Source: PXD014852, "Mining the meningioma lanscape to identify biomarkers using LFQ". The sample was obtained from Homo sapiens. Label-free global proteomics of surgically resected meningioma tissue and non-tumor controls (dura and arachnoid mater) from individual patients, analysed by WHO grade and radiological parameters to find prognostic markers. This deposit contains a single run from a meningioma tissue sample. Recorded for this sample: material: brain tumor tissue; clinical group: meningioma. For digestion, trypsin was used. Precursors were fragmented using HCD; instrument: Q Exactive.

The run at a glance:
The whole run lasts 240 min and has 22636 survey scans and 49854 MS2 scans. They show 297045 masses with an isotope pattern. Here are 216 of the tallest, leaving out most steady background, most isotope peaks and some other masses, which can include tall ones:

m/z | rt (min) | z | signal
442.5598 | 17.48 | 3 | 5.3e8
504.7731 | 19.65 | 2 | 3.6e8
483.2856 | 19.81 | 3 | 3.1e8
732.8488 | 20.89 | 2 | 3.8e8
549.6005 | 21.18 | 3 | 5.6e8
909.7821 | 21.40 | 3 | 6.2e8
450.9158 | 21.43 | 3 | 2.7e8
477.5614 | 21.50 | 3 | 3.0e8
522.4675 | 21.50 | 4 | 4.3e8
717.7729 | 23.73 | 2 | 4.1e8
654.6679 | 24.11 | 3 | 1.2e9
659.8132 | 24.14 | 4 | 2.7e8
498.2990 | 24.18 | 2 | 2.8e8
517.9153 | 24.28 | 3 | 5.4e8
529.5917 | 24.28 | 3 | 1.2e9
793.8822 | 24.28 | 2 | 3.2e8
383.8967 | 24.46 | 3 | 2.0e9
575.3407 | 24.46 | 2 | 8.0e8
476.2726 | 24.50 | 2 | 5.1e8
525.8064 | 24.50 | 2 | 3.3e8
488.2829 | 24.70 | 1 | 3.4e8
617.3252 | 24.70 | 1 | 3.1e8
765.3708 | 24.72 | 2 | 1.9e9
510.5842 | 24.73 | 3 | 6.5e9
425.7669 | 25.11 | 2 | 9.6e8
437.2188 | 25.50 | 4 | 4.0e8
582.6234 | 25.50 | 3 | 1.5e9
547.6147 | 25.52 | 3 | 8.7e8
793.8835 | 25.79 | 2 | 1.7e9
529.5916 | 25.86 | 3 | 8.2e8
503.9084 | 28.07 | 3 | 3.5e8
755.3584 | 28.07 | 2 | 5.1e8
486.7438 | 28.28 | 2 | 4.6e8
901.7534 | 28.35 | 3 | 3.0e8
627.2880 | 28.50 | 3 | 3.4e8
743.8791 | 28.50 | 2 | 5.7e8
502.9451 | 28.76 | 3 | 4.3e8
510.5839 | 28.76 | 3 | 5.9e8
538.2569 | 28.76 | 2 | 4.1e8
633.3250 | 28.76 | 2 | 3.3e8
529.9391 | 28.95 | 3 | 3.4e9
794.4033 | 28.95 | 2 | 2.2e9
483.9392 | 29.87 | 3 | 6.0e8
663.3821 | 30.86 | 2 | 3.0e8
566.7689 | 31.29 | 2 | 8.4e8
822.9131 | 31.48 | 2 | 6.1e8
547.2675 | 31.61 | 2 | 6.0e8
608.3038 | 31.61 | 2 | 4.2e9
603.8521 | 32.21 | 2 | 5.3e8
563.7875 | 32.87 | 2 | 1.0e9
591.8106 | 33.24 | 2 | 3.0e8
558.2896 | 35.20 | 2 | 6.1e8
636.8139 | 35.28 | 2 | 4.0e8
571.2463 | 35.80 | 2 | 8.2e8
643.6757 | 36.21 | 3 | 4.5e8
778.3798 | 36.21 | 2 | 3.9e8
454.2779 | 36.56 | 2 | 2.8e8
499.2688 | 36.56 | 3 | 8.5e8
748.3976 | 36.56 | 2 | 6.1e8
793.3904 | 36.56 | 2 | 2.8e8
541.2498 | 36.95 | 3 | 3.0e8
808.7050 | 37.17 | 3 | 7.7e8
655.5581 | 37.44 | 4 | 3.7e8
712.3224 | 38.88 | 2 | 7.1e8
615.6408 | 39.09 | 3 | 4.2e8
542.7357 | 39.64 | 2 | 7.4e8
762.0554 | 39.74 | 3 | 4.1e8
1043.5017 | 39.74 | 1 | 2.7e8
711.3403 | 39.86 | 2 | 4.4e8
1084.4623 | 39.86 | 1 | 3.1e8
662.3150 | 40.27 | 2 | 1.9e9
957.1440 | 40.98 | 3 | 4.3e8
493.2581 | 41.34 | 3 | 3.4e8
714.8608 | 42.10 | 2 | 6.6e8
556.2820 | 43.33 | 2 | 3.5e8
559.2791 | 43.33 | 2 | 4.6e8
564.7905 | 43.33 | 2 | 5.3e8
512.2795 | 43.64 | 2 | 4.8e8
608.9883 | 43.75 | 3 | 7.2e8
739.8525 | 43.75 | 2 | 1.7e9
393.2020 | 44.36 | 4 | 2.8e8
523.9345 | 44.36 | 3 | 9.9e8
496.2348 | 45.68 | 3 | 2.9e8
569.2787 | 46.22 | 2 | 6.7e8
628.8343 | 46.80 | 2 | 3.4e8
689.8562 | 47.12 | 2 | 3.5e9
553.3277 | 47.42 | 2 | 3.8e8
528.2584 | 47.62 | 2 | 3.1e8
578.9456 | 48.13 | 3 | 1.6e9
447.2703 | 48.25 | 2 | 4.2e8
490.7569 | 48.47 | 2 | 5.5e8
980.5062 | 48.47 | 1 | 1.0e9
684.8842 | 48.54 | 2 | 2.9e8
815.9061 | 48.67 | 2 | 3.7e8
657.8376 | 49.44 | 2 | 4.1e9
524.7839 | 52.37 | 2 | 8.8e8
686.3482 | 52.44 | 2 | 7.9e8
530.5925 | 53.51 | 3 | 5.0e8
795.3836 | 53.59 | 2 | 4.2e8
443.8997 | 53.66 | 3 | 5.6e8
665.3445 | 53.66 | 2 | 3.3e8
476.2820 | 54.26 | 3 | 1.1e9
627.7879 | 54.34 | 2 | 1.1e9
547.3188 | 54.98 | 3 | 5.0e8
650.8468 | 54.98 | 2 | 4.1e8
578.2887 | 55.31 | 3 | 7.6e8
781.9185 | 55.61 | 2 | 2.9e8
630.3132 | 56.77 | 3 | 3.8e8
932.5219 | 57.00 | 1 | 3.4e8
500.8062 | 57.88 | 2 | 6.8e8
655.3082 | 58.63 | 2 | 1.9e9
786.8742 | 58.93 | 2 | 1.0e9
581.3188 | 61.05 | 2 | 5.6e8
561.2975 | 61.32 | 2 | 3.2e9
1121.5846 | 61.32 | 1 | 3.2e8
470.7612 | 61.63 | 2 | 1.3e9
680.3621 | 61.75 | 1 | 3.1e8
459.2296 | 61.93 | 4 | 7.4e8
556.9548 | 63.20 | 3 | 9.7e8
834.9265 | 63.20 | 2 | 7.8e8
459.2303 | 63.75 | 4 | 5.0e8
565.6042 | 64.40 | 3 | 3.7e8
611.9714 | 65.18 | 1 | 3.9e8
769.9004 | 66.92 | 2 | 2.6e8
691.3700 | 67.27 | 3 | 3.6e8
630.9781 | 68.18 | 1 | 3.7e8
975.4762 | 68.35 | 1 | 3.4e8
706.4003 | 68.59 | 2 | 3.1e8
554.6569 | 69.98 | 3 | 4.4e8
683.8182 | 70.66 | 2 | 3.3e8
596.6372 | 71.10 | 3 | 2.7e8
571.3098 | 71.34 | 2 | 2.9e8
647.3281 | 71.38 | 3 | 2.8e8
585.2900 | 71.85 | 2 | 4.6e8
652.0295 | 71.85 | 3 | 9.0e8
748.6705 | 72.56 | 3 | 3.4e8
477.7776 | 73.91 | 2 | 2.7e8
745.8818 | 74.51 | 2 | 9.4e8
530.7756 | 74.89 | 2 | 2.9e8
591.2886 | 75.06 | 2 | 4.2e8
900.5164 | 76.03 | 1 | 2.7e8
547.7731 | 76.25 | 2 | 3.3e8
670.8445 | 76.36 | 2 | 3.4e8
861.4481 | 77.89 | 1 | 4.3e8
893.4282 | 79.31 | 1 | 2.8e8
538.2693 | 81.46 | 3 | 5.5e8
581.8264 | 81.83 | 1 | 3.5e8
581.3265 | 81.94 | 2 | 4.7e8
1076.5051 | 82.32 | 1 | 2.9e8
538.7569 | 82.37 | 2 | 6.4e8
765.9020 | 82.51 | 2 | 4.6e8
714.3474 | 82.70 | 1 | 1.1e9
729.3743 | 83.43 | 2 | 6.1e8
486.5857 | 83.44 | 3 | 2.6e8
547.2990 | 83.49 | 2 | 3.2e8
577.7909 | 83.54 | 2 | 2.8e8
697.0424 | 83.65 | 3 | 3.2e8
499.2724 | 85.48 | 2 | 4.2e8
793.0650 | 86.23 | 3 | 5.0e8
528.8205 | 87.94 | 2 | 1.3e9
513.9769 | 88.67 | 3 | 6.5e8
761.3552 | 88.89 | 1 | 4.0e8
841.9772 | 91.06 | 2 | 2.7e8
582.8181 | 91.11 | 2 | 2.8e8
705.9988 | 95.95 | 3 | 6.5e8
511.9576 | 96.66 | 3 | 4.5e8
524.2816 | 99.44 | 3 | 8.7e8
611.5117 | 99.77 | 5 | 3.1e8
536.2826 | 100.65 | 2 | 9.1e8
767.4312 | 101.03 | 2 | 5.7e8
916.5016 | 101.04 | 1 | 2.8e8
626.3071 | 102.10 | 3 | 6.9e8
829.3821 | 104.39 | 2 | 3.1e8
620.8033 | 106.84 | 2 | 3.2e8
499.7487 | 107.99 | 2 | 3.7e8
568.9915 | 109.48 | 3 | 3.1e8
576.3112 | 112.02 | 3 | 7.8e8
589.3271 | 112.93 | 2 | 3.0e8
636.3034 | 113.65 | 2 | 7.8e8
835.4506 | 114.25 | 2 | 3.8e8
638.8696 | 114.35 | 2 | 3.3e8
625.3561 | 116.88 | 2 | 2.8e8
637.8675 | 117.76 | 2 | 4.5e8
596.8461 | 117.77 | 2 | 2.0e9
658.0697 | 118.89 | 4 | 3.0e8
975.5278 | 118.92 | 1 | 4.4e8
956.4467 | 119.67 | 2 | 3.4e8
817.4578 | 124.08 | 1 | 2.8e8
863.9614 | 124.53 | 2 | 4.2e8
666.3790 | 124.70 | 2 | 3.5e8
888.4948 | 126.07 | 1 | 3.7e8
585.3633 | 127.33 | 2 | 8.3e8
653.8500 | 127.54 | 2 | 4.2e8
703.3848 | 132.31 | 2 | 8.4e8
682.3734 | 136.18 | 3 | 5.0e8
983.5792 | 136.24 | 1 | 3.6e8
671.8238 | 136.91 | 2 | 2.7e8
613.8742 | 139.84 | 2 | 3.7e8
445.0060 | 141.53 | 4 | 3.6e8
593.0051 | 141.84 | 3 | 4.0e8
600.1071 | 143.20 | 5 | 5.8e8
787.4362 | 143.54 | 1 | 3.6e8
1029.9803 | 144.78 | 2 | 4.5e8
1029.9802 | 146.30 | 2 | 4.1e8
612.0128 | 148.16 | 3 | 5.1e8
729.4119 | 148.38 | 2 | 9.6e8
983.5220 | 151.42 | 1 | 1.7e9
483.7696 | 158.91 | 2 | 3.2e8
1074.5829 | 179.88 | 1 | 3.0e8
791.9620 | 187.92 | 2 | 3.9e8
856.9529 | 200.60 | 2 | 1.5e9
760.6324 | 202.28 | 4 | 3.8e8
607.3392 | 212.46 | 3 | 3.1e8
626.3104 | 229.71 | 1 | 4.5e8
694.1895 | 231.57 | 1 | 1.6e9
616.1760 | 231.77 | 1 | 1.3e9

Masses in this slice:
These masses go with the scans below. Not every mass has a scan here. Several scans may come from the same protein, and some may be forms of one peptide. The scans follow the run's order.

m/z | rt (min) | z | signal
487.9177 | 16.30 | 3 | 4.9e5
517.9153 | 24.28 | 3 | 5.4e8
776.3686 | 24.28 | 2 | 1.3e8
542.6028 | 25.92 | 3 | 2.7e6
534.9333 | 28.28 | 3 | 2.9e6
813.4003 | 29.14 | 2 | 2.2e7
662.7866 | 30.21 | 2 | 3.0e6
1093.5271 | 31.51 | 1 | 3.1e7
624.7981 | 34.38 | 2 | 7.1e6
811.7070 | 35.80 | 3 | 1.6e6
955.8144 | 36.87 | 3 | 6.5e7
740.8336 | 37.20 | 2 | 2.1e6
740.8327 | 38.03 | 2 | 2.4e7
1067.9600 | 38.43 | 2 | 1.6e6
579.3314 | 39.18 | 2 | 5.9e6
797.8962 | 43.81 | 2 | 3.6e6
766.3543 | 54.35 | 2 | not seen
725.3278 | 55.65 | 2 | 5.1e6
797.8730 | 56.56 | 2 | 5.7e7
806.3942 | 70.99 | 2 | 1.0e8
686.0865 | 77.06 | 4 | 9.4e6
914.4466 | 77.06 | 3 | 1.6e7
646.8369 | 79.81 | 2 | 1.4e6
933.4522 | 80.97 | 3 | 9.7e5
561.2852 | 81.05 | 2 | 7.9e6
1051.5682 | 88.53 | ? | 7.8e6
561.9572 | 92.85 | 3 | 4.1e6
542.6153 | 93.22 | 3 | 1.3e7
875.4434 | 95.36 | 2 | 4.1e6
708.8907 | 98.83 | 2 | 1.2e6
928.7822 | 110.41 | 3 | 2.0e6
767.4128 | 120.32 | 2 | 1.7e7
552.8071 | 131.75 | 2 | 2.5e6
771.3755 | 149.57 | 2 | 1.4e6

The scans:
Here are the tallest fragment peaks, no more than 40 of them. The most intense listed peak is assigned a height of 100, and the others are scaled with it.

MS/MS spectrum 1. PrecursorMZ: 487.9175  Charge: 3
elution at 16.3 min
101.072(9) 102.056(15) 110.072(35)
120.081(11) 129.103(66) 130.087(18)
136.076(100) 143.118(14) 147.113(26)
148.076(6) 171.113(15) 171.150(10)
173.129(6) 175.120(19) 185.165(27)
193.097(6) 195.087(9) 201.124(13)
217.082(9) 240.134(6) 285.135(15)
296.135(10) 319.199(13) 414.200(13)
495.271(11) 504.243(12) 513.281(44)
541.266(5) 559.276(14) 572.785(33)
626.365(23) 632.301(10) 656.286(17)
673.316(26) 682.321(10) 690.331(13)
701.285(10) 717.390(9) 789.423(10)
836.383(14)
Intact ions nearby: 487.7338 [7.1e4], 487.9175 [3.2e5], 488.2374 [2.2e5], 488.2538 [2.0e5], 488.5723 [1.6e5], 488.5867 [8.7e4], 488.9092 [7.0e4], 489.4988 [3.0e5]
Ions assigned: 147.113 (y1 +K); 319.199 (y3 +TA); 513.281 (y5 +GH); 626.365 (y6 +L); 789.423 (y7 +Y); 559.276 (b5); 673.316 (b6 +N); 836.383 (b7 +Y); 129.103 (y1-H2O); 130.087 (y1-NH3); 201.124 (y2-NH3); 495.271 (y5-H2O); 240.134 (b2-H2O); 541.266 (b5-H2O); 656.286 (b6-NH3); 143.118 (int LG-CO); 171.113 (int LG); 195.087 (int GH); 296.135 (int GHT); 102.056 (E immonium); 110.072 (H immonium); 136.076 (Y immonium)
Match: KETAENYLGHTAK
Conf.: 99%
Could also be: none in contention
Source protein: Stress-70 protein, mitochondrial (HSPA9, P38646)

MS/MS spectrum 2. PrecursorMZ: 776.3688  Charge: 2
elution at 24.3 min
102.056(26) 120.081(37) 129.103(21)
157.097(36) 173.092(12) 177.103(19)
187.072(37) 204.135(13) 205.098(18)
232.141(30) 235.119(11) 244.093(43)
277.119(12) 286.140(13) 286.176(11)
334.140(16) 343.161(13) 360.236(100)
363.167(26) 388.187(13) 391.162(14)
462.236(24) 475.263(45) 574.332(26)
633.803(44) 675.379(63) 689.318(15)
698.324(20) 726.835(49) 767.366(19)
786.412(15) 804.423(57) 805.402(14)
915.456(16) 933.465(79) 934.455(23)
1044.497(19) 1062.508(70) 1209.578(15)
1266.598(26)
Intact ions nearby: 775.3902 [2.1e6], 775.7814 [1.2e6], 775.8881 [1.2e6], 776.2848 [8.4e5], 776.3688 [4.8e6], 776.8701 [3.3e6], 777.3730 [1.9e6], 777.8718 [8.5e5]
Ions assigned: 360.236 (y3 +GRK); 475.263 (y4 +D); 574.332 (y5 +V); 675.379 (y6 +T); 804.423 (y7 +E); 933.465 (y8 +E); 1062.508 (y9 +E); 1209.578 (y10 +F); 1266.598 (y11 +G); 633.803 (y11++); 698.324 (y12++ +E); 726.835 (y13++ +G); 157.097 (b2 +VG); 286.140 (b3 +E); 343.161 (b4 +G); 786.412 (y7-H2O); 915.456 (y8-H2O); 1044.497 (y9-H2O); 689.318 (y12-H2O++); 129.103 (a2); 767.366 (precursor-H2O++); 177.103 (int GF-CO); 187.072 (int GE); 205.098 (int GF); 244.093 (int GEG); 277.119 (int FE); 334.140 (int EGF); 391.162 (int GEGF); 102.056 (E immonium); 120.081 (F immonium)
Match: VGEGFEEETVDGRK
Conf.: 99%
Could also be: none in contention
Source protein: Cellular retinoic acid-binding protein 1 (CRABP1, P29762)

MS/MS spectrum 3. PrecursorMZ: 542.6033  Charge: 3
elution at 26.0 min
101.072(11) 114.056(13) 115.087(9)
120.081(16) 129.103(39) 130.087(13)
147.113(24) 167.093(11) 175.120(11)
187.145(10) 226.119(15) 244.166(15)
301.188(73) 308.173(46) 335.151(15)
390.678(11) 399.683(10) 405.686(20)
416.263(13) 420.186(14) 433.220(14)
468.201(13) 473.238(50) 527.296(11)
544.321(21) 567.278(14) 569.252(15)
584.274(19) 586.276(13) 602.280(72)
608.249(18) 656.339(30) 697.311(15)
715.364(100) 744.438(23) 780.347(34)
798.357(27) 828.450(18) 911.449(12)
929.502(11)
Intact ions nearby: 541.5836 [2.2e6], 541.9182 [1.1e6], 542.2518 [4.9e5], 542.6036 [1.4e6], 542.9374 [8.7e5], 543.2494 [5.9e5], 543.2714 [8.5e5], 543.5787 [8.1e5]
Ions assigned: 147.113 (y1 +K); 244.166 (y2 +P); 301.188 (y3 +G); 473.238 (y5 +GD); 602.280 (y6 +E); 715.364 (y7 +L); 828.450 (y8 +L); 929.502 (y9 +T); 308.173 (b2 +(+57.02)-IH); 468.201 (b3 +C(+57.02)); 569.252 (b4 +T); 697.311 (b5 +Q); 798.357 (b6 +T); 399.683 (b6++); 911.449 (b7 +L); 129.103 (y1-H2O); 130.087 (y1-NH3); 584.274 (y6-H2O); 780.347 (b6-H2O); 390.678 (b6-H2O++); 101.072 (Q immonium)
Match: (+57.02)-IHC(+57.02)TQTLLEGDGPK
Conf.: 50%
Could also be: IH(+57.02)C(+57.02)TQTLLEGDGPK (20%)
These differ only in where the modification sits.
Source protein: Cellular retinoic acid-binding protein 1 (CRABP1, P29762), if the peptide is right

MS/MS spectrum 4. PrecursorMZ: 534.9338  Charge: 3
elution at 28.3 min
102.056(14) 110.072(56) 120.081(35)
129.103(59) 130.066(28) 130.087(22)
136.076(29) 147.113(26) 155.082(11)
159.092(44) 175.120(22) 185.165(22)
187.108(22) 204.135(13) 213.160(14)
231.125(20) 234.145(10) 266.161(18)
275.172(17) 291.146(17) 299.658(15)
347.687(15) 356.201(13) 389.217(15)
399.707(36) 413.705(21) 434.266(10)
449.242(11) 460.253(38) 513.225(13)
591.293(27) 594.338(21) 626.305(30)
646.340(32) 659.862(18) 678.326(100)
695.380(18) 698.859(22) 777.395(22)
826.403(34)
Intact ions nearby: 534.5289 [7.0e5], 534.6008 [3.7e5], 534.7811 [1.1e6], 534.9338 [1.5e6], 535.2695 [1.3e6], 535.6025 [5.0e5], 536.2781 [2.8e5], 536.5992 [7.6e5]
Ions assigned: 147.113 (y1 +K); 204.135 (y2 +G); 275.172 (y3 +A); 389.217 (y4 +N); 460.253 (y5 +A); 591.293 (y6 +M); 678.326 (y7 +S); 777.395 (y8 +V); 266.161 (b2 +KH); 826.403 (b7); 413.705 (b7++); 129.103 (y1-H2O); 130.087 (y1-NH3); 187.108 (y2-NH3); 155.082 (int GP); 110.072 (H immonium); 136.076 (Y immonium); 159.092 (W immonium)
Match: KHYGPGWVSMANAGK
Conf.: 99%
Could also be: none in contention
Source protein: Peptidyl-prolyl cis-trans isomerase B (PPIB, P23284)

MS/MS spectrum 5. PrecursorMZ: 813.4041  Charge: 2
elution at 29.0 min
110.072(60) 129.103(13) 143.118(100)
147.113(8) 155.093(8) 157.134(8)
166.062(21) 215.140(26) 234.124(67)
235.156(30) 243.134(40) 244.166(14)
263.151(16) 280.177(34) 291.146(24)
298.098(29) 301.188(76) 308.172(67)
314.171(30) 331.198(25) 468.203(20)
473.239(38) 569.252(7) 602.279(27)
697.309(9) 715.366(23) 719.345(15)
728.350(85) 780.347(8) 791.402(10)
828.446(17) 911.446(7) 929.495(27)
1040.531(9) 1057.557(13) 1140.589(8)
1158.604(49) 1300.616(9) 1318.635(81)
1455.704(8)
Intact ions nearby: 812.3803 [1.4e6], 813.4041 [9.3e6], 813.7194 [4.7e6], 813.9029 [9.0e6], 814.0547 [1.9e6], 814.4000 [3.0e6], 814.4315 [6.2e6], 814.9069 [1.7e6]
Ions assigned: 147.113 (y1 +K); 244.166 (y2 +P); 301.188 (y3 +G); 473.239 (y5 +GD); 602.279 (y6 +E); 715.366 (y7 +L); 828.446 (y8 +L); 929.495 (y9 +T); 1057.557 (y10 +Q); 1158.604 (y11 +T); 1318.635 (y12 +C(+57.02)); 1455.704 (y13 +H); 728.350 (y13++); 308.172 (b2 +(+57.02)-IH); 468.203 (b3 +C(+57.02)); 569.252 (b4 +T); 697.309 (b5 +Q); 911.446 (b7 +TL); 129.103 (y1-H2O); 1040.531 (y10-NH3); 1140.589 (y11-H2O); 1300.616 (y12-H2O); 719.345 (y13-H2O++); 780.347 (b6-H2O); 143.118 (a1); 280.177 (a2); 215.140 (int TL); 243.134 (int LE); 298.098 (int HC(+57.02)); 110.072 (H immonium)
Match: (+57.02)-IHC(+57.02)TQTLLEGDGPK
Conf.: 85%
Could also be: none in contention
Source protein: Cellular retinoic acid-binding protein 1 (CRABP1, P29762)

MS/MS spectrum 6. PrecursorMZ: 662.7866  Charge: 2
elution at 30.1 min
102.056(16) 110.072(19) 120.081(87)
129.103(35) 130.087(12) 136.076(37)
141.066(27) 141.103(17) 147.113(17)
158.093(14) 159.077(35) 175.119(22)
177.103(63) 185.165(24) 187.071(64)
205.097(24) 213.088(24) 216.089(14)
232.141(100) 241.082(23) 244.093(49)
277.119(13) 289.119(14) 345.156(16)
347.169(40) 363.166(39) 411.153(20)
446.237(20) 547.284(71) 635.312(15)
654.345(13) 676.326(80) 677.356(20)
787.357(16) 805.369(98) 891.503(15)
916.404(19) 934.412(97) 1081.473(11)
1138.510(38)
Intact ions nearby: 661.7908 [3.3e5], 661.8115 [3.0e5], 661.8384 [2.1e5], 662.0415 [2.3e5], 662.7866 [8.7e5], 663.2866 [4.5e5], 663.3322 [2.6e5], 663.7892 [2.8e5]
Ions assigned: 175.119 (y1 +R); 232.141 (y2 +G); 347.169 (y3 +D); 446.237 (y4 +V); 547.284 (y5 +T); 676.326 (y6 +E); 805.369 (y7 +E); 934.412 (y8 +E); 1081.473 (y9 +F); 1138.510 (y10 +G); 187.071 (b2 +GE); 244.093 (b3 +G); 158.093 (y1-NH3); 787.357 (y7-H2O); 916.404 (y8-H2O); 159.077 (a2); 177.103 (int GF-CO); 205.097 (int GF); 277.119 (int FE); 102.056 (E immonium); 120.081 (F immonium)
Match: GEGFEEETVDGR
Conf.: 99%
Could also be: none in contention
Source protein: Cellular retinoic acid-binding protein 1 (CRABP1, P29762)

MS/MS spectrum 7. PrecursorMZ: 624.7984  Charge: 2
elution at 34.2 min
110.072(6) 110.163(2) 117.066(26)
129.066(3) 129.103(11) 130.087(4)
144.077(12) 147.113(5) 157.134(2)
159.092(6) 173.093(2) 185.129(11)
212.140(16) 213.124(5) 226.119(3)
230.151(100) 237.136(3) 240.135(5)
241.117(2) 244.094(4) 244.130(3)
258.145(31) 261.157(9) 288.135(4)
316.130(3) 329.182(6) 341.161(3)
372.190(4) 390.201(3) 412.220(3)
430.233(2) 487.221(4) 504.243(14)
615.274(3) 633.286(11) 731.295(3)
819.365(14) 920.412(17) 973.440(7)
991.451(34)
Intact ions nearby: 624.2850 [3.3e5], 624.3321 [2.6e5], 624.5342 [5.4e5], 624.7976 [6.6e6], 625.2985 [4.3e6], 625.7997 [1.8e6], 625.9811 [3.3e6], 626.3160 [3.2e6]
Ions assigned: 147.113 (y1 +K); 261.157 (y2 +N); 390.201 (y3 +E); 504.243 (y4 +N); 633.286 (y5 +E); 819.365 (y6 +W); 920.412 (y7 +T); 991.451 (y8 +A); 258.145 (b2 +(+57.02)-SL); 329.182 (b3 +A); 430.233 (b4 +T); 129.103 (y1-H2O); 130.087 (y1-NH3); 244.130 (y2-NH3); 372.190 (y3-H2O); 487.221 (y4-NH3); 615.274 (y5-H2O); 973.440 (y8-H2O); 240.135 (b2-H2O); 412.220 (b4-H2O); 117.066 (a1); 230.151 (a2); 157.134 (int LA-CO); 173.093 (int AT); 185.129 (int LA); 244.094 (int EN); 288.135 (int TW); 316.130 (int WE); 159.092 (W immonium)
Match: (+57.02)-SLATWENENK
Conf.: 70%
Could also be: none in contention
Source protein: Cellular retinoic acid-binding protein 1 (CRABP1, P29762), if the peptide is right

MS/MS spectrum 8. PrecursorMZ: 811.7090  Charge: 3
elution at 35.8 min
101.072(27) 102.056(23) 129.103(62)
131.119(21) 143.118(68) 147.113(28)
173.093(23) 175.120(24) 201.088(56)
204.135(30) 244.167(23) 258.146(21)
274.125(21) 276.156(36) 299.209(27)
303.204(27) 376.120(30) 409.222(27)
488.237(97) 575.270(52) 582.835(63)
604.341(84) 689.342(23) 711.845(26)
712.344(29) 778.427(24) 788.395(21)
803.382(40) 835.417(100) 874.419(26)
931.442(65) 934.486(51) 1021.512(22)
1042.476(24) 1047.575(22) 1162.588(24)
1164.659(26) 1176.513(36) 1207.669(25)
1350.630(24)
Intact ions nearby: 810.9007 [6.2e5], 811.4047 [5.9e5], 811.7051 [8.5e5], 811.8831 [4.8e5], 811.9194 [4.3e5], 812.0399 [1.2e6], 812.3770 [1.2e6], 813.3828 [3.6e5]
Ions assigned: 147.113 (y1 +K); 276.156 (y2 +E); 488.237 (y4 +PD); 575.270 (y5 +S); 803.382 (y7 +DL); 874.419 (y8 +A); 931.442 (y9 +G); 299.209 (b2 +(+57.02)-LK); 788.395 (b6); 129.103 (y1-H2O); 258.146 (y2-H2O); 1042.476 (y10-NH3); 143.118 (a1); 101.072 (Q immonium); 102.056 (E immonium)
Match: (+57.02)-LKETC(+57.02)VSGEDPTQGADLSPDEK
Conf.: 60%
Could also be: LK(+57.02)ETC(+57.02)VSGEDPTQGADLSPDEK (5%)
These differ only in where the modification sits.
Source protein: A-kinase anchor protein 12 (AKAP12, Q02952), if the peptide is right

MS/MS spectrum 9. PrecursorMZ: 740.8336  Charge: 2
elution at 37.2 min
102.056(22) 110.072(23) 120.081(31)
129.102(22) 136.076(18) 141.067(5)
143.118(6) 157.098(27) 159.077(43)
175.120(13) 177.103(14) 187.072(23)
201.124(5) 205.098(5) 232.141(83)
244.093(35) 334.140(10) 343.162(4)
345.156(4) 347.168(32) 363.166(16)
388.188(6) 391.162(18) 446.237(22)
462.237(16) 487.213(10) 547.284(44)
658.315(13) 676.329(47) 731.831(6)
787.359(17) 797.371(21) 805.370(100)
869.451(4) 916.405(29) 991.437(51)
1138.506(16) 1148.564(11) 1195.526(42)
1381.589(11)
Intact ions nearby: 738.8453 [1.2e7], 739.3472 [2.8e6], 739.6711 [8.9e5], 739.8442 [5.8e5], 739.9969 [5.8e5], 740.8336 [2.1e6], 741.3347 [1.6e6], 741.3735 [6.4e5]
Compared with scan 2, this peptide measures about 71.07 Da lighter. Recurring here: scan 2's b2 and b4. Moved by the same mass: scan 2's y9 to 991.437 (y8 here), y10 to 1138.506 (y9 here), y11 to 1195.526 (y10 here).
Ions assigned: 175.120 (y1 +R); 232.141 (y2 +G); 347.168 (y3 +D); 446.237 (y4 +V); 547.284 (y5 +T); 676.329 (y6 +E); 805.370 (y7 +E); 991.437 (y8 +E(+57.02)); 1138.506 (y9 +F); 1195.526 (y10 +G); 1381.589 (y12 +GE); 157.098 (b2 +VG); 343.162 (b4 +EG); 658.315 (y6-H2O); 787.359 (y7-H2O); 487.213 (y8-H2O++); 129.102 (a2); 731.831 (precursor-H2O++); 159.077 (int GE-CO); 177.103 (int GF-CO); 187.072 (int GE); 201.124 (int TV); 205.098 (int GF); 244.093 (int GEG); 334.140 (int FE(+57.02)); 391.162 (int GFE(+57.02)); 102.056 (E immonium); 120.081 (F immonium)
Match: VGEGFE(+57.02)EETVDGR
Conf.: 90%
Could also be: none in contention
Source protein: Cellular retinoic acid-binding protein 1 (CRABP1, P29762)

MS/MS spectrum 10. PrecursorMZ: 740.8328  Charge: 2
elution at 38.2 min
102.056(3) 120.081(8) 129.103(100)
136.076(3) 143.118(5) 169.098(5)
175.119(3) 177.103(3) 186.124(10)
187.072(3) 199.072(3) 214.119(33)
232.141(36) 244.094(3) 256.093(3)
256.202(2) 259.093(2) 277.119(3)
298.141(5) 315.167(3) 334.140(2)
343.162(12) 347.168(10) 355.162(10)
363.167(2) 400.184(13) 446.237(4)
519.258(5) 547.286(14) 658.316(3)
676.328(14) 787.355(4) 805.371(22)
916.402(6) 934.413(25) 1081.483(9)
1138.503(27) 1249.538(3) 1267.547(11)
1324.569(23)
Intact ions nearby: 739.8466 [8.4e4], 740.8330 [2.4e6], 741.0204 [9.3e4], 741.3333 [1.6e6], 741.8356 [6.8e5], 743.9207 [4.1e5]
Same precursor as scan 9. A modification may sit on another residue here, which would move the fragments between the two sites. Recurring here: scan 9's y1, y2, y3, y4, y5, y6 and y7.
Ions assigned: 175.119 (y1 +R); 232.141 (y2 +G); 347.168 (y3 +D); 446.237 (y4 +V); 547.286 (y5 +T); 676.328 (y6 +E); 805.371 (y7 +E); 934.413 (y8 +E); 1081.483 (y9 +F); 1138.503 (y10 +G); 1267.547 (y11 +E); 1324.569 (y12 +G); 214.119 (b2 +(+57.02)-VG); 343.162 (b3 +E); 400.184 (b4 +G); 658.316 (y6-H2O); 787.355 (y7-H2O); 916.402 (y8-H2O); 129.103 (a1); 186.124 (a2); 315.167 (a3); 187.072 (int GE); 244.094 (int GEG); 259.093 (int EE); 277.119 (int FE); 334.140 (int EGF); 102.056 (E immonium); 120.081 (F immonium)
Match: (+57.02)-VGEGFEEETVDGR
Conf.: 90%
Could also be: none in contention
Source protein: Cellular retinoic acid-binding protein 1 (CRABP1, P29762)

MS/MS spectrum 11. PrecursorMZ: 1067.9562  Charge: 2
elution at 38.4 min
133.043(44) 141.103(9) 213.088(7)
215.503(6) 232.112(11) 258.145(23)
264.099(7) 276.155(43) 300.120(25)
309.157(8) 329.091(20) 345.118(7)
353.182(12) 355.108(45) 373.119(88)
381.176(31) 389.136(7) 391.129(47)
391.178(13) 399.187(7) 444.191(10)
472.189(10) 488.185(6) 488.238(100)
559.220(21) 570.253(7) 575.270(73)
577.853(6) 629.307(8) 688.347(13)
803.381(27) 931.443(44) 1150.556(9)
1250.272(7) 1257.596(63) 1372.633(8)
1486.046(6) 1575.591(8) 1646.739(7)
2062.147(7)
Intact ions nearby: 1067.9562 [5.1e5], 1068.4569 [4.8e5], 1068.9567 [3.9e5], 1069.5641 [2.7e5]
Ions assigned: 276.155 (y2 +EK); 391.178 (y3 +D); 488.238 (y4 +P); 575.270 (y5 +S); 688.347 (y6 +L); 803.381 (y7 +D); 931.443 (y9 +GA); 1257.596 (y12 +PTQ); 629.307 (y12++); 1372.633 (y13 +D); 391.129 (b3 +ETC(+57.02)); 258.145 (y2-H2O); 213.088 (b2-H2O); 373.119 (b3-H2O); 472.189 (b4-H2O); 559.220 (b5-H2O); 300.120 (int SPD); 570.253 (int PTQGAD); 133.043 (C(cam) immonium)
Match: ETC(+57.02)VSGEDPTQGADLSPDEK
Conf.: 99%
Could also be: none in contention
Source protein: A-kinase anchor protein 12 (AKAP12, Q02952)

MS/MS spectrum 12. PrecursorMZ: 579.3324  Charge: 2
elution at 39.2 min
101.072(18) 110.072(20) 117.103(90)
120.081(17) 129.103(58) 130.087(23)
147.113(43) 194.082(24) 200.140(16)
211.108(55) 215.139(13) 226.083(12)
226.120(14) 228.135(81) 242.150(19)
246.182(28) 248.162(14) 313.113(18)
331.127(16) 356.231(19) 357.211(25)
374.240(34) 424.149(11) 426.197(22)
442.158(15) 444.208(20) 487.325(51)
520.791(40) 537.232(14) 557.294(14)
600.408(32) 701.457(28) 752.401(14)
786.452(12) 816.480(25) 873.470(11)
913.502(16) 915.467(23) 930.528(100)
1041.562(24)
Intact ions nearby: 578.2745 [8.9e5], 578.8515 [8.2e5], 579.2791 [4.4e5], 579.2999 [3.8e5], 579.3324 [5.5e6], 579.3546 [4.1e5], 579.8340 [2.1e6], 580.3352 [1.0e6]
Ions assigned: 147.113 (y1 +K); 246.182 (y2 +V); 374.240 (y3 +Q); 487.325 (y4 +L); 600.408 (y5 +L); 701.457 (y6 +T); 816.480 (y7 +D); 930.528 (y8 +N); 228.135 (b2 +VQ); 129.103 (y1-H2O); 130.087 (y1-NH3); 356.231 (y3-H2O); 357.211 (y3-NH3); 913.502 (y8-NH3); 1041.562 (y9-NH3); 520.791 (y9-H2O++); 211.108 (b2-NH3); 200.140 (a2); 215.139 (int TL); 242.150 (int LQ); 313.113 (int NDT-H2O); 331.127 (int NDT); 444.208 (int NDTL); 101.072 (Q immonium)
Match: VQNDTLLQVK
Conf.: 99%
Could also be: none in contention
Source protein: Histone H1.10 (H1-10, Q92522)

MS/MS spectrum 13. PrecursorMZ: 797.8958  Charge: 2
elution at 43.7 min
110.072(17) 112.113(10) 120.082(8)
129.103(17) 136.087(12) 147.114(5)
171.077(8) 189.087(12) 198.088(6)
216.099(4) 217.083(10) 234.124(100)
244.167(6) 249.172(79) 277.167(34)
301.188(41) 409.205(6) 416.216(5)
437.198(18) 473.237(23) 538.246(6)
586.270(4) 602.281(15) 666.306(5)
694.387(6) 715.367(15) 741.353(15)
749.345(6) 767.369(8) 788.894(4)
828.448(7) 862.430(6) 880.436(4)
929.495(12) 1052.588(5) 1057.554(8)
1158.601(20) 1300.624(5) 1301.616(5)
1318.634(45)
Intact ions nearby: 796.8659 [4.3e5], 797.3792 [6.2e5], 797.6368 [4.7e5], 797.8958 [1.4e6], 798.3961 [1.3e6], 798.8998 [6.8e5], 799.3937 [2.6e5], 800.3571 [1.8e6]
Relative to scan 5, this peptide measures about 31.02 Da lighter. The peaks in common include that scan's y5, y6, y7, y8, y9, y10, y11 and y12. Shifted by that mass: scan 5's b3 to 437.198, b4 to 538.246, b5 to 666.306, b7 to 880.436.
Ions assigned: 147.114 (y1 +K); 244.167 (y2 +P); 301.188 (y3 +G); 416.216 (y4 +D); 473.237 (y5 +G); 602.281 (y6 +E); 715.367 (y7 +L); 828.448 (y8 +L); 929.495 (y9 +T); 1057.554 (y10 +Q); 1158.601 (y11 +T); 1318.634 (y12 +C(+57.02)); 277.167 (b2 +(+26.02)-IH); 437.198 (b3 +C(+57.02)); 538.246 (b4 +T); 666.306 (b5 +Q); 880.436 (b7 +TL); 129.103 (y1-H2O); 1300.624 (y12-H2O); 1301.616 (y12-NH3); 749.345 (b6-H2O); 862.430 (b7-H2O); 112.113 (a1); 249.172 (a2); 409.205 (a3); 788.894 (precursor-H2O++); 110.072 (H immonium)
Match: (+26.02)-IHC(+57.02)TQTLLEGDGPK
Conf.: 70%
Could also be: none in contention
Source protein: Cellular retinoic acid-binding protein 1 (CRABP1, P29762), if the peptide is right

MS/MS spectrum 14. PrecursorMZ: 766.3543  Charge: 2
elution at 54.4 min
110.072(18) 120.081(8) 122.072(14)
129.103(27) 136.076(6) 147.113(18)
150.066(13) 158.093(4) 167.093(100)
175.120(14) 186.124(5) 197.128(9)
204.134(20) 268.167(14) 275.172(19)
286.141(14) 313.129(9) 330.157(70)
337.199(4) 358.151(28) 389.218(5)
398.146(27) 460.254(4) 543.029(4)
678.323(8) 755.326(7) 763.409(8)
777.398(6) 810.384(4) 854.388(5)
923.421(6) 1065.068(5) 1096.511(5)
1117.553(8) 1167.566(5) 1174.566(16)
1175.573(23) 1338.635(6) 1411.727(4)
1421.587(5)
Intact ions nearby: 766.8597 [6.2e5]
Ions assigned: 147.113 (y1 +K); 204.134 (y2 +G); 275.172 (y3 +A); 389.218 (y4 +N); 460.254 (y5 +A); 678.323 (y7 +SM); 777.398 (y8 +V); 1117.553 (y11 +PGW); 1174.566 (y12 +G); 358.151 (b2 +(+57.02)-HY); 755.326 (b6); 854.388 (b7 +V); 129.103 (y1-H2O); 186.124 (y2-H2O); 923.421 (b8-H2O); 167.093 (a1); 330.157 (a2); 110.072 (H immonium); 136.076 (Y immonium); 1175.573 (y12 13C)
Match: (+57.02)-HYGPGWVSMANAGK
Conf.: 20%
Could also be: H(+57.02)YGPGWVSMANAGK (15%)
These differ only in where the modification sits.
Source protein: Peptidyl-prolyl cis-trans isomerase B (PPIB, P23284), if the peptide is right

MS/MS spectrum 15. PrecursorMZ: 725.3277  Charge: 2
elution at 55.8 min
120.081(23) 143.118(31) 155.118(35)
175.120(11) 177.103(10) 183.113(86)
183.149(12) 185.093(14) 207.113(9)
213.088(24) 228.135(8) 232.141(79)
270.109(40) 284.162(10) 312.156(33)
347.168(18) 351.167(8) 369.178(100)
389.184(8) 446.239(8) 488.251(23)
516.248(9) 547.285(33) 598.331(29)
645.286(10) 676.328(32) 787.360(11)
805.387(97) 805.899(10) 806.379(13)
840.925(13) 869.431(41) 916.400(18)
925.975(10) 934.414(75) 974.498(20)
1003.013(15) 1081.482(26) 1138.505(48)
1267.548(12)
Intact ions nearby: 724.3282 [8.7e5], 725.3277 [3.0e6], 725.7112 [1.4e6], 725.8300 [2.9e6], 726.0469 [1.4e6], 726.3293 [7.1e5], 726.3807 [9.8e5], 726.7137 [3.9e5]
Relative to scan 10, this peptide measures about 31.01 Da lighter. The peaks in common include scan 10's y3, y4, y5, y6, y8, y9, y10 and y11. Moved by the same mass: that scan's b2 to 183.113, b3 to 312.156, b4 to 369.178.
Ions assigned: 175.120 (y1 +R); 232.141 (y2 +G); 347.168 (y3 +D); 446.239 (y4 +V); 547.285 (y5 +T); 676.328 (y6 +E); 934.414 (y8 +EE); 1081.482 (y9 +F); 1138.505 (y10 +G); 1267.548 (y11 +E); 183.113 (b2 +(+26.02)-VG); 312.156 (b3 +E); 369.178 (b4 +G); 516.248 (b5 +F); 645.286 (b6 +E); 787.360 (y7-H2O); 916.400 (y8-H2O); 351.167 (b4-H2O); 155.118 (a2); 284.162 (a3); 488.251 (a5); 120.081 (F immonium)
Match: (+26.02)-VGEGFEEETVDGR
Conf.: 90%
Could also be: none in contention
Source protein: Cellular retinoic acid-binding protein 1 (CRABP1, P29762)

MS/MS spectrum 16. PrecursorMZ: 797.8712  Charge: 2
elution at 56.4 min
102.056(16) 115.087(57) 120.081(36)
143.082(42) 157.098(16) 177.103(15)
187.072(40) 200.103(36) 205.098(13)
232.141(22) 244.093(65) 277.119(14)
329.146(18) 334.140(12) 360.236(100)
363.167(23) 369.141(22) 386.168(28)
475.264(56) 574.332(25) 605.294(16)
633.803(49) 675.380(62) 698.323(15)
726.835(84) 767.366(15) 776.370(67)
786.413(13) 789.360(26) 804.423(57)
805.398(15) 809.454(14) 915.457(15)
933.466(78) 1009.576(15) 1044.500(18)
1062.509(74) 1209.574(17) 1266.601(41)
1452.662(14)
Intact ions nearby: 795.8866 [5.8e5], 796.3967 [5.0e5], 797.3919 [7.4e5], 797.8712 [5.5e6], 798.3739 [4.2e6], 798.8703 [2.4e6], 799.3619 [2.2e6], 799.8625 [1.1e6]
Against scan 2, the neutral mass is about 43.00 Da heavier. The peaks in common include that scan's y7, y8, y9, y10, y11, y11++, y12++ and y13++. Shifted by that mass: scan 2's b2 to 200.103, b3 to 329.146, b4 to 386.168.
Ions assigned: 360.236 (y3 +GRK); 475.264 (y4 +D); 574.332 (y5 +V); 675.380 (y6 +T); 804.423 (y7 +E); 933.466 (y8 +E); 1062.509 (y9 +E); 1209.574 (y10 +F); 605.294 (y10++); 1266.601 (y11 +G); 633.803 (y11++); 698.323 (y12++ +E); 1452.662 (y13 +G); 726.835 (y13++); 143.082 (b1 +(+43.01)-V); 200.103 (b2 +G); 329.146 (b3 +E); 386.168 (b4 +G); 786.413 (y7-H2O); 915.457 (y8-H2O); 1044.500 (y9-H2O); 115.087 (a1); 789.360 (precursor-NH3++); 177.103 (int GF-CO); 187.072 (int GE); 205.098 (int GF); 244.093 (int GEG); 277.119 (int FE); 334.140 (int EGF); 102.056 (E immonium); 120.081 (F immonium)
Match: (+43.01)-VGEGFEEETVDGRK
Conf.: 90%
Could also be: none in contention
Source protein: Cellular retinoic acid-binding protein 1 (CRABP1, P29762)

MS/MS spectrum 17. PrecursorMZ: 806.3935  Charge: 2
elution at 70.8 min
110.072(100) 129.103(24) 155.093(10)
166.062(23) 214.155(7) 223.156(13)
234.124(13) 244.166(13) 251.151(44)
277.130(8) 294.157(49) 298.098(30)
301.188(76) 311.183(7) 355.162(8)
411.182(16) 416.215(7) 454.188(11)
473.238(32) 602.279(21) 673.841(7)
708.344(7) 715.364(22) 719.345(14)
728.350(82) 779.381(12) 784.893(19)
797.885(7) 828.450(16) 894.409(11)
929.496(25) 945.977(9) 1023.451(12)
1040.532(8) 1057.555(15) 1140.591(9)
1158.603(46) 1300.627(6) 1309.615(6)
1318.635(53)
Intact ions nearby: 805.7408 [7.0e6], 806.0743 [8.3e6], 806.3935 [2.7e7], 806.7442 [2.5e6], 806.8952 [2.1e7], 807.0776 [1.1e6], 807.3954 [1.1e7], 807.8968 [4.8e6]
Relative to scan 5, the neutral mass is about 14.02 Da lighter. The peaks in common include that scan's y6, y7, y8, y9, y10, y11, y12 and y13++. Shifted by that mass: that scan's b2 to 294.157, b3 to 454.188.
Ions assigned: 244.166 (y2 +PK); 301.188 (y3 +G); 416.215 (y4 +D); 473.238 (y5 +G); 602.279 (y6 +E); 715.364 (y7 +L); 828.450 (y8 +L); 929.496 (y9 +T); 1057.555 (y10 +Q); 1158.603 (y11 +T); 1318.635 (y12 +C(+57.02)); 728.350 (y13++ +H); 294.157 (b2 +(+43.01)-IH); 454.188 (b3 +C(+57.02)); 1040.532 (y10-NH3); 1140.591 (y11-H2O); 1300.627 (y12-H2O); 719.345 (y13-H2O++); 129.103 (a1); 797.885 (precursor-NH3++); 298.098 (int HC(+57.02)); 110.072 (H immonium)
Match: (+43.01)-IHC(+57.02)TQTLLEGDGPK
Conf.: 85%
Could also be: none in contention
Source protein: Cellular retinoic acid-binding protein 1 (CRABP1, P29762)

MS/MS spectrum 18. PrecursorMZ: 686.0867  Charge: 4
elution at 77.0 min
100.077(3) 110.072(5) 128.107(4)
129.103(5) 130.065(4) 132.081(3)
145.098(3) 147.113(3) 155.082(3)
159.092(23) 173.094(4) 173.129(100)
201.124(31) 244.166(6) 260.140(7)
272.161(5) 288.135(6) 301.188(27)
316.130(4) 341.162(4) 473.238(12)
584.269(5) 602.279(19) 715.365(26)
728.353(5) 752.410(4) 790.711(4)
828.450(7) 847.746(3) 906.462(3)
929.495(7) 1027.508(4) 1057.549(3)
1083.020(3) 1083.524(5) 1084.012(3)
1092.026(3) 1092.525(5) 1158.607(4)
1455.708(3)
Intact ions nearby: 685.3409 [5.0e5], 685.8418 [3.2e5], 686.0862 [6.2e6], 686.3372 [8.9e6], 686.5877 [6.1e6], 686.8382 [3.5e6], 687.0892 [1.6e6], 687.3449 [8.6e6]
Relative to scan 5, the neutral mass is about 1115.52 Da heavier. Shared peaks include scan 5's y6, y7, y8, y9, y10, y11, y13 and y13++.
Ions assigned: 147.113 (y1 +K); 244.166 (y2 +P); 301.188 (y3 +G); 473.238 (y5 +GD); 602.279 (y6 +E); 715.365 (y7 +L); 828.450 (y8 +L); 929.495 (y9 +T); 1057.549 (y10 +Q); 1158.607 (y11 +T); 1455.708 (y13 +HC(+57.02)); 728.353 (y13++); 1027.508 (y18++); 1092.026 (y19++ +E); 847.746 (y22+++ +ATW); 201.124 (b2 +SL); 272.161 (b3 +A); 129.103 (y1-H2O); 584.269 (y6-H2O); 1083.020 (y19-H2O++); 1083.524 (y19-NH3++); 173.129 (a2); 145.098 (int AT-CO); 155.082 (int GP); 173.094 (int AT); 260.140 (int TW-CO); 288.135 (int TW); 316.130 (int WE); 110.072 (H immonium); 159.092 (W immonium); 1092.525 (y19++ 13C)
Match: SLATWENENKIHC(+57.02)TQTLLEGDGPK
Conf.: 99%
Could also be: none in contention
Source protein: Cellular retinoic acid-binding protein 1 (CRABP1, P29762)

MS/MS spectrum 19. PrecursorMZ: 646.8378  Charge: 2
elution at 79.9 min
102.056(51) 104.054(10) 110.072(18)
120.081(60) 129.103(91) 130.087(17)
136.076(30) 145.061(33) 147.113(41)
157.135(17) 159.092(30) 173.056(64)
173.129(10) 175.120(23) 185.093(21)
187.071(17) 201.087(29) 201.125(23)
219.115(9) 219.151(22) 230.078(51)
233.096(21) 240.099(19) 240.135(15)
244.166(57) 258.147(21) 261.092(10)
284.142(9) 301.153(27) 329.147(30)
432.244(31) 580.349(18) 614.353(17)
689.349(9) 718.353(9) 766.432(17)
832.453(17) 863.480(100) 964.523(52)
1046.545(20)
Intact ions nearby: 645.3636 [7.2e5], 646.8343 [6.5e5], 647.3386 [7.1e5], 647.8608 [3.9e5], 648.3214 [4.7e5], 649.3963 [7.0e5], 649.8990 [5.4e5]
Ions assigned: 147.113 (y1 +K); 580.349 (y5); 766.432 (y6 +W); 863.480 (y7 +P); 432.244 (y7++); 964.523 (y8 +T); 173.056 (b1 +(+43.01)-E); 230.078 (b2 +G); 329.147 (b3 +V); 129.103 (y1-H2O); 130.087 (y1-NH3); 145.061 (a1); 301.153 (a3); 173.129 (int VT-CO); 201.125 (int VT); 240.135 (int GVT-H2O); 258.147 (int GVT); 284.142 (int PW); 102.056 (E immonium); 120.081 (F immonium); 159.092 (W immonium)
Match: (+43.01)-EGVTPWASFKK
Conf.: 90%
Could also be: none in contention
Source protein: A-kinase anchor protein 12 (AKAP12, Q02952)

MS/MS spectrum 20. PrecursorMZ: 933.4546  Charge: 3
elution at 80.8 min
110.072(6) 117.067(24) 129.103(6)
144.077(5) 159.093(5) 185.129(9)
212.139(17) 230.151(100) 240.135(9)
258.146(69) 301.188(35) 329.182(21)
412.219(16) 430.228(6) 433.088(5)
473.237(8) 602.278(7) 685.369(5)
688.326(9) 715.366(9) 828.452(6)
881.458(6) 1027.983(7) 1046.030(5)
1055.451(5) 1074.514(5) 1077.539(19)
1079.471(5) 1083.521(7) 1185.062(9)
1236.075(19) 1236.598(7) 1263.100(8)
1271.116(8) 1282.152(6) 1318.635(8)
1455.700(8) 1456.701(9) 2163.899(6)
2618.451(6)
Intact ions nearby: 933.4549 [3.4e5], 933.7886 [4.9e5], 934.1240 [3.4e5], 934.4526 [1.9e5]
Ions assigned: 301.188 (y3 +GPK); 473.237 (y5 +GD); 602.278 (y6 +E); 715.366 (y7 +L); 828.452 (y8 +L); 1318.635 (y12); 1455.700 (y13 +H); 1185.062 (y20++); 1271.116 (y22++ +AT); 258.146 (b2 +(+57.02)-SL); 329.182 (b3 +A); 430.228 (b4 +T); 129.103 (y1-H2O); 1083.521 (y19-NH3++); 240.135 (b2-H2O); 412.219 (b4-H2O); 117.067 (a1); 230.151 (a2); 185.129 (int LA); 110.072 (H immonium); 159.093 (W immonium); 1456.701 (y13 13C)
Match: (+57.02)-SLATWENENKIHC(+57.02)TQTLLEGDGPK
Conf.: 40%
Could also be: none in contention
Source protein: Cellular retinoic acid-binding protein 1 (CRABP1, P29762), if the peptide is right

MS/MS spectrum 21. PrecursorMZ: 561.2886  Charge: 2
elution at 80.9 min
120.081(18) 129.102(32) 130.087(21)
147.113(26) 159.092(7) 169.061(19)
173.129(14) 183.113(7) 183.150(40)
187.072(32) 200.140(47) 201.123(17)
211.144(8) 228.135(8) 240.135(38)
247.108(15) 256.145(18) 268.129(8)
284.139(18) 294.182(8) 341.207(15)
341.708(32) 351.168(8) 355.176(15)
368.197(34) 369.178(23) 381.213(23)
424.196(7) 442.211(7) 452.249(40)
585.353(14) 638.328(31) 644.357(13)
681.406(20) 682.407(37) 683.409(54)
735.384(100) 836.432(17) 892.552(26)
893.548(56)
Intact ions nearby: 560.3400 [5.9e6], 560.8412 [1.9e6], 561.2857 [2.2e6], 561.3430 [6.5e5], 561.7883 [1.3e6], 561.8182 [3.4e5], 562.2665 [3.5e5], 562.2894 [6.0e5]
Ions assigned: 147.113 (y1 +K); 294.182 (y2 +F); 381.213 (y3 +S); 452.249 (y4 +A); 638.328 (y5 +W); 735.384 (y6 +P); 368.197 (y6++); 836.432 (y7 +T); 187.072 (b2 +EG); 129.102 (y1-H2O); 130.087 (y1-NH3); 169.061 (b2-H2O); 268.129 (b3-H2O); 369.178 (b4-H2O); 173.129 (int VT-CO); 183.113 (int VT-H2O); 201.123 (int VT); 256.145 (int PW-CO); 284.139 (int PW); 355.176 (int PWA); 442.211 (int PWAS); 120.081 (F immonium); 159.092 (W immonium)
Match: EGVTPWASFK
Conf.: 99%
Could also be: none in contention
Source protein: A-kinase anchor protein 12 (AKAP12, Q02952)

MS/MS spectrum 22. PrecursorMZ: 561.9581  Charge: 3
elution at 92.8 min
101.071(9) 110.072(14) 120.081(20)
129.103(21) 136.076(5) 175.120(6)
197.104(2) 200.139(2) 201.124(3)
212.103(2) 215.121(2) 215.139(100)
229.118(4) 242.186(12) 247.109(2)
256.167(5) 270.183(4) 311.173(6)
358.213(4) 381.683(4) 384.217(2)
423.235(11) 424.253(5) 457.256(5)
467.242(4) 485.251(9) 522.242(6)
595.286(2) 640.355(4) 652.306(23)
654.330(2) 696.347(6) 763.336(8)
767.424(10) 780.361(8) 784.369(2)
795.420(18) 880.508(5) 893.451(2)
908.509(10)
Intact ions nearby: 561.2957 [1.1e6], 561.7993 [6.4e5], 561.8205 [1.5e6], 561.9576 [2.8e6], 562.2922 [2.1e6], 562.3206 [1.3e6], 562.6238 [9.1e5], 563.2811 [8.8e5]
Ions assigned: 175.120 (y1 +R); 423.235 (y3 +FT); 595.286 (y5 +GD); 652.306 (y6 +G); 780.361 (y7 +Q); 893.451 (y8 +I); 270.183 (b2 +(+57.02)-VI); 763.336 (y7-NH3); 381.683 (y7-H2O++); 696.347 (b12-NH3++); 129.103 (a1); 242.186 (a2); 522.242 (int KDFM); 101.071 (Q immonium); 120.081 (F immonium)
Match: (+57.02)-VIKDFMIQGGDFTR
Conf.: 70%
Could also be: none in contention
Source protein: Peptidyl-prolyl cis-trans isomerase B (PPIB, P23284), if the peptide is right

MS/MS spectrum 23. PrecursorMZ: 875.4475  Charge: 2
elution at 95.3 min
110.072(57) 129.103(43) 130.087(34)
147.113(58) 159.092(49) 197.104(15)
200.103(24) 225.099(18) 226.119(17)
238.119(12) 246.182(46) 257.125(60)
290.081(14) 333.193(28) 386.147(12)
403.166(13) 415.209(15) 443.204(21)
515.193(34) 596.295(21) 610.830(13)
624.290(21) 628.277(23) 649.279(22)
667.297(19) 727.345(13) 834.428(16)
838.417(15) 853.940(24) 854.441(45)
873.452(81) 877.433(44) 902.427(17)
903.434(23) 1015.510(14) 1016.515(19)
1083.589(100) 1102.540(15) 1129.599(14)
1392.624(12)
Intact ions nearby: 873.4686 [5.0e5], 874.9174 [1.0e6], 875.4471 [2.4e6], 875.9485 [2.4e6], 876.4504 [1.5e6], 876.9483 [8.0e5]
Ions assigned: 147.113 (y1 +K); 246.182 (y2 +V); 873.452 (y7); 1083.589 (y9 +PL); 610.830 (y10++ +H); 200.103 (b2 +(+43.01)-GV); 257.125 (b3 +G); 443.204 (b4 +W); 667.297 (b6 +SH); 877.433 (b8 +PL); 1102.540 (b10 +PQ); 129.103 (y1-H2O); 130.087 (y1-NH3); 415.209 (a4); 197.104 (int SH-CO); 225.099 (int SH); 226.119 (int PQ); 290.081 (int C(+57.02)E); 386.147 (int PQC(+57.02)); 403.166 (int C(+57.02)EI); 515.193 (int PQC(+57.02)E); 628.277 (int PQC(+57.02)EI); 727.345 (int PQC(+57.02)EIV); 110.072 (H immonium); 159.092 (W immonium)
Match: (+43.01)-GVGWSHPLPQC(+57.02)EIVK
Conf.: 90%
Could also be: none in contention
Source protein: C4b-binding protein alpha chain (C4BPA, P04003)

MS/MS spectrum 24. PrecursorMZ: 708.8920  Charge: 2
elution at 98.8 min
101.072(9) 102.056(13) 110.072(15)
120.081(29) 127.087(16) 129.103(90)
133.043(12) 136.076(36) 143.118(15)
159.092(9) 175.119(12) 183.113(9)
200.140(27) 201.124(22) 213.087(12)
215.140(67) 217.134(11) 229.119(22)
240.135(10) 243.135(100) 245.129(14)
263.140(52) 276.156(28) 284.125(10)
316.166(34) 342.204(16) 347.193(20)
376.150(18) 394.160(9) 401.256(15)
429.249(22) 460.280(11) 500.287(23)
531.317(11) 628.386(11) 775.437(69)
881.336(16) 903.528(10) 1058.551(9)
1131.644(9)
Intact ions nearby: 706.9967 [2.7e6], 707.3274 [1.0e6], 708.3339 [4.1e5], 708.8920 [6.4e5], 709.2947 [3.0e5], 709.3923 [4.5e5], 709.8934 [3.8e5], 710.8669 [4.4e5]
Ions assigned: 276.156 (y2 +KE); 347.193 (y3 +A); 460.280 (y4 +I); 531.317 (y5 +A); 775.437 (y7 +PF); 243.135 (b2 +IE); 342.204 (b3 +V); 1058.551 (y9-NH3); 215.140 (a2); 316.166 (int PFA); 429.249 (int PFAI); 500.287 (int PFAIA); 628.386 (int PFAIAK); 102.056 (E immonium); 120.081 (F immonium)
Match: IEVEK(+43.01)PFAIAKE
Conf.: 75%
Could also be: (+43.01)-IEVEKPFAIAKE (10%)
These differ only in where the modification sits.
Source protein: Peptidyl-prolyl cis-trans isomerase B (PPIB, P23284)

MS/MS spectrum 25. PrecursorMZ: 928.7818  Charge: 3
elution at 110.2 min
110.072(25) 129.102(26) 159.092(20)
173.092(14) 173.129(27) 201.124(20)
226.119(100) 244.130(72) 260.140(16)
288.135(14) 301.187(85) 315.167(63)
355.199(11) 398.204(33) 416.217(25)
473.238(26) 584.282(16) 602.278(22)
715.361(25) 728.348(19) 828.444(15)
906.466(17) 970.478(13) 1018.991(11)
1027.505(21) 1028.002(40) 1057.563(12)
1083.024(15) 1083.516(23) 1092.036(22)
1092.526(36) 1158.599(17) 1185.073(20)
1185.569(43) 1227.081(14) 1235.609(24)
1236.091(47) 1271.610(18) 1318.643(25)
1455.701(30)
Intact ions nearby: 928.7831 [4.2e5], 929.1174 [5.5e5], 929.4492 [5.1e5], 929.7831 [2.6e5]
Relative to scan 18, the neutral mass is about 43.01 Da heavier. Shared peaks include that scan's y6, y7, y8, y10, y11, y13, y13++ and y18++. Moved by the same mass: scan 18's b2 to 244.130, b3 to 315.167.
Ions assigned: 301.187 (y3 +GPK); 473.238 (y5 +GD); 602.278 (y6 +E); 715.361 (y7 +L); 828.444 (y8 +L); 1057.563 (y10 +QT); 1158.599 (y11 +T); 1318.643 (y12 +C(+57.02)); 1455.701 (y13 +H); 728.348 (y13++); 970.478 (y17++); 1027.505 (y18++ +N); 1235.609 (y21++ +TWE); 244.130 (b2 +(+43.01)-SL); 315.167 (b3 +A); 416.217 (b4 +T); 1092.036 (b18++); 1185.073 (b20++ +EG); 129.102 (y1-H2O); 1018.991 (y18-NH3++); 1227.081 (y21-NH3++); 226.119 (b2-H2O); 398.204 (b4-H2O); 584.282 (b5-H2O); 1083.024 (b18-H2O++); 1083.516 (b18-NH3++); 173.092 (int AT); 260.140 (int TW-CO); 288.135 (int TW); 110.072 (H immonium); 159.092 (W immonium); 1028.002 (y18++ 13C); 1185.569 (b20++ 13C)
Match: (+43.01)-SLATWENENKIHC(+57.02)TQTLLEGDGPK
Conf.: 90%
Could also be: none in contention
Source protein: Cellular retinoic acid-binding protein 1 (CRABP1, P29762)

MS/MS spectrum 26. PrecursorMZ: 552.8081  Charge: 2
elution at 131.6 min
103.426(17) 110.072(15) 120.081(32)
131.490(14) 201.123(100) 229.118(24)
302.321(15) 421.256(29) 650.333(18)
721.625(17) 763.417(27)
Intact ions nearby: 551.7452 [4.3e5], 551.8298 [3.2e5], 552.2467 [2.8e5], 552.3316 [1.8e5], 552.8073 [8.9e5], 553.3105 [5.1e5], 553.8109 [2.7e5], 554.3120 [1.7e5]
Ions assigned: 421.256 (y3 +FVR); 650.333 (y5 +ND); 763.417 (y6 +L); 229.118 (b2 +DL); 201.123 (a2); 120.081 (F immonium)
Match: DLILNDFVR
Conf.: 99%
Could also be: none in contention
Source protein: Lysine--tRNA ligase (KARS1, Q15046)

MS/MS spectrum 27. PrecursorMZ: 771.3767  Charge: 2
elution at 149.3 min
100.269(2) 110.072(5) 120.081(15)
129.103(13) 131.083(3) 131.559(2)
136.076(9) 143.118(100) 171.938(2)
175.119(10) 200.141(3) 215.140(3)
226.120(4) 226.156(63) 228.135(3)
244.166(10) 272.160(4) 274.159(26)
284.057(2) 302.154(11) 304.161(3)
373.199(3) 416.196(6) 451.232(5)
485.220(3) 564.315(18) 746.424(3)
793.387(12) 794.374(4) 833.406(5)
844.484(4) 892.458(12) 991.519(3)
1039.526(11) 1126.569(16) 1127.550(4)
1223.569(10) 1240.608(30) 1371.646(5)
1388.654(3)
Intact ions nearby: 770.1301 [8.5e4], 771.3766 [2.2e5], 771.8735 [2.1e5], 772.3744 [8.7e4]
Ions assigned: 175.119 (y1 +R); 304.161 (y2 +E); 451.232 (y3 +F); 564.315 (y4 +I); 793.387 (y6 +ND); 892.458 (y7 +V); 1039.526 (y8 +F); 1126.569 (y9 +S); 1240.608 (y10 +N); 1371.646 (y11 +M); 302.154 (b3 +GIM); 416.196 (b4 +N); 1223.569 (y10-NH3); 485.220 (b5-H2O); 143.118 (a2); 274.159 (a3); 120.081 (F immonium)
Match: GIMNSFVNDIFER
Conf.: 99%
Could also be: none in contention
Source protein: Histone H2B type 3-B (H2BC26, Q8N257) (or a close relative)

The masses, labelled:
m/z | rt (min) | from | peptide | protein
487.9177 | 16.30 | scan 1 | KETAENYLGHTAK | HSPA9
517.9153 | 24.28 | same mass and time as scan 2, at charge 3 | VGEGFEEETVDGRK | CRABP1
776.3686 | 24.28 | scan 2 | VGEGFEEETVDGRK | CRABP1
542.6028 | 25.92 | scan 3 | (+57.02)-IHC(+57.02)TQTLLEGDGPK (uncertain) | CRABP1, if the peptide is right
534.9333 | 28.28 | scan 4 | KHYGPGWVSMANAGK | PPIB
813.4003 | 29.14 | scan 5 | (+57.02)-IHC(+57.02)TQTLLEGDGPK | CRABP1
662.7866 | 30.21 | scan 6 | GEGFEEETVDGR | CRABP1
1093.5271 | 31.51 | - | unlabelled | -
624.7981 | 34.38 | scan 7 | (+57.02)-SLATWENENK (uncertain) | CRABP1, if the peptide is right
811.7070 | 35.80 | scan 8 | (+57.02)-LKETC(+57.02)VSGEDPTQGADLSPDEK (uncertain) | AKAP12, if the peptide is right
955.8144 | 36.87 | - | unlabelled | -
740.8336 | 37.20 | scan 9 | VGEGFE(+57.02)EETVDGR | CRABP1
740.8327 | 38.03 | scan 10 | (+57.02)-VGEGFEEETVDGR | CRABP1
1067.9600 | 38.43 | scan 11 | ETC(+57.02)VSGEDPTQGADLSPDEK | AKAP12
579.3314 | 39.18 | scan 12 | VQNDTLLQVK | H1-10
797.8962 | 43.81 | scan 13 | (+26.02)-IHC(+57.02)TQTLLEGDGPK (uncertain) | CRABP1, if the peptide is right
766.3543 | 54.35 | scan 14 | (+57.02)-HYGPGWVSMANAGK (only a guess) | PPIB, if the peptide is right
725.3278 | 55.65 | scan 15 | (+26.02)-VGEGFEEETVDGR | CRABP1
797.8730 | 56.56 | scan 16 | (+43.01)-VGEGFEEETVDGRK | CRABP1
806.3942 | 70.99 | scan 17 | (+43.01)-IHC(+57.02)TQTLLEGDGPK | CRABP1
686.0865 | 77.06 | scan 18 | SLATWENENKIHC(+57.02)TQTLLEGDGPK | CRABP1
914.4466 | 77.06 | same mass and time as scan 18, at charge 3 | SLATWENENKIHC(+57.02)TQTLLEGDGPK | CRABP1
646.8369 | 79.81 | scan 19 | (+43.01)-EGVTPWASFKK | AKAP12
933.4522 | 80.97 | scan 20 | (+57.02)-SLATWENENKIHC(+57.02)TQTLLEGDGPK (only a guess) | CRABP1, if the peptide is right
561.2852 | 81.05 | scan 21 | EGVTPWASFK | AKAP12
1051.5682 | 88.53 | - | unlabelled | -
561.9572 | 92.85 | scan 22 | (+57.02)-VIKDFMIQGGDFTR (uncertain) | PPIB, if the peptide is right
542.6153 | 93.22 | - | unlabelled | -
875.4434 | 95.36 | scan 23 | (+43.01)-GVGWSHPLPQC(+57.02)EIVK | C4BPA
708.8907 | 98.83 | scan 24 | IEVEK(+43.01)PFAIAKE (site uncertain) | PPIB
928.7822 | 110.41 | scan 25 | (+43.01)-SLATWENENKIHC(+57.02)TQTLLEGDGPK | CRABP1
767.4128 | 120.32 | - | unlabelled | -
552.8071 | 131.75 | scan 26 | DLILNDFVR | KARS1
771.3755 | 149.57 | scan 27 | GIMNSFVNDIFER | H2BC26 (or a close relative)

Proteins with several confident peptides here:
- Scans 2, 5, 6, 9, 10, 15, 16, 17, 18 and 25: 5 peptides of Cellular retinoic acid-binding protein 1 (CRABP1, P29762). These scans cover residues 68-81 and 84-107 of its 137 residues. Scans 3, 7, 13 and 20 may belong here too.
- Scans 4 and 24: 2 peptides of Peptidyl-prolyl cis-trans isomerase B (PPIB, P23284). These scans cover residues 131-145 and 205-216 of its 216 residues. Scans 14 and 22 may belong here too.
- Scans 11, 19 and 21: 3 peptides of A-kinase anchor protein 12 (AKAP12, Q02952). These scans cover residues 468-487 and 605-615 of its 1782 residues. Scan 8 may belong here too.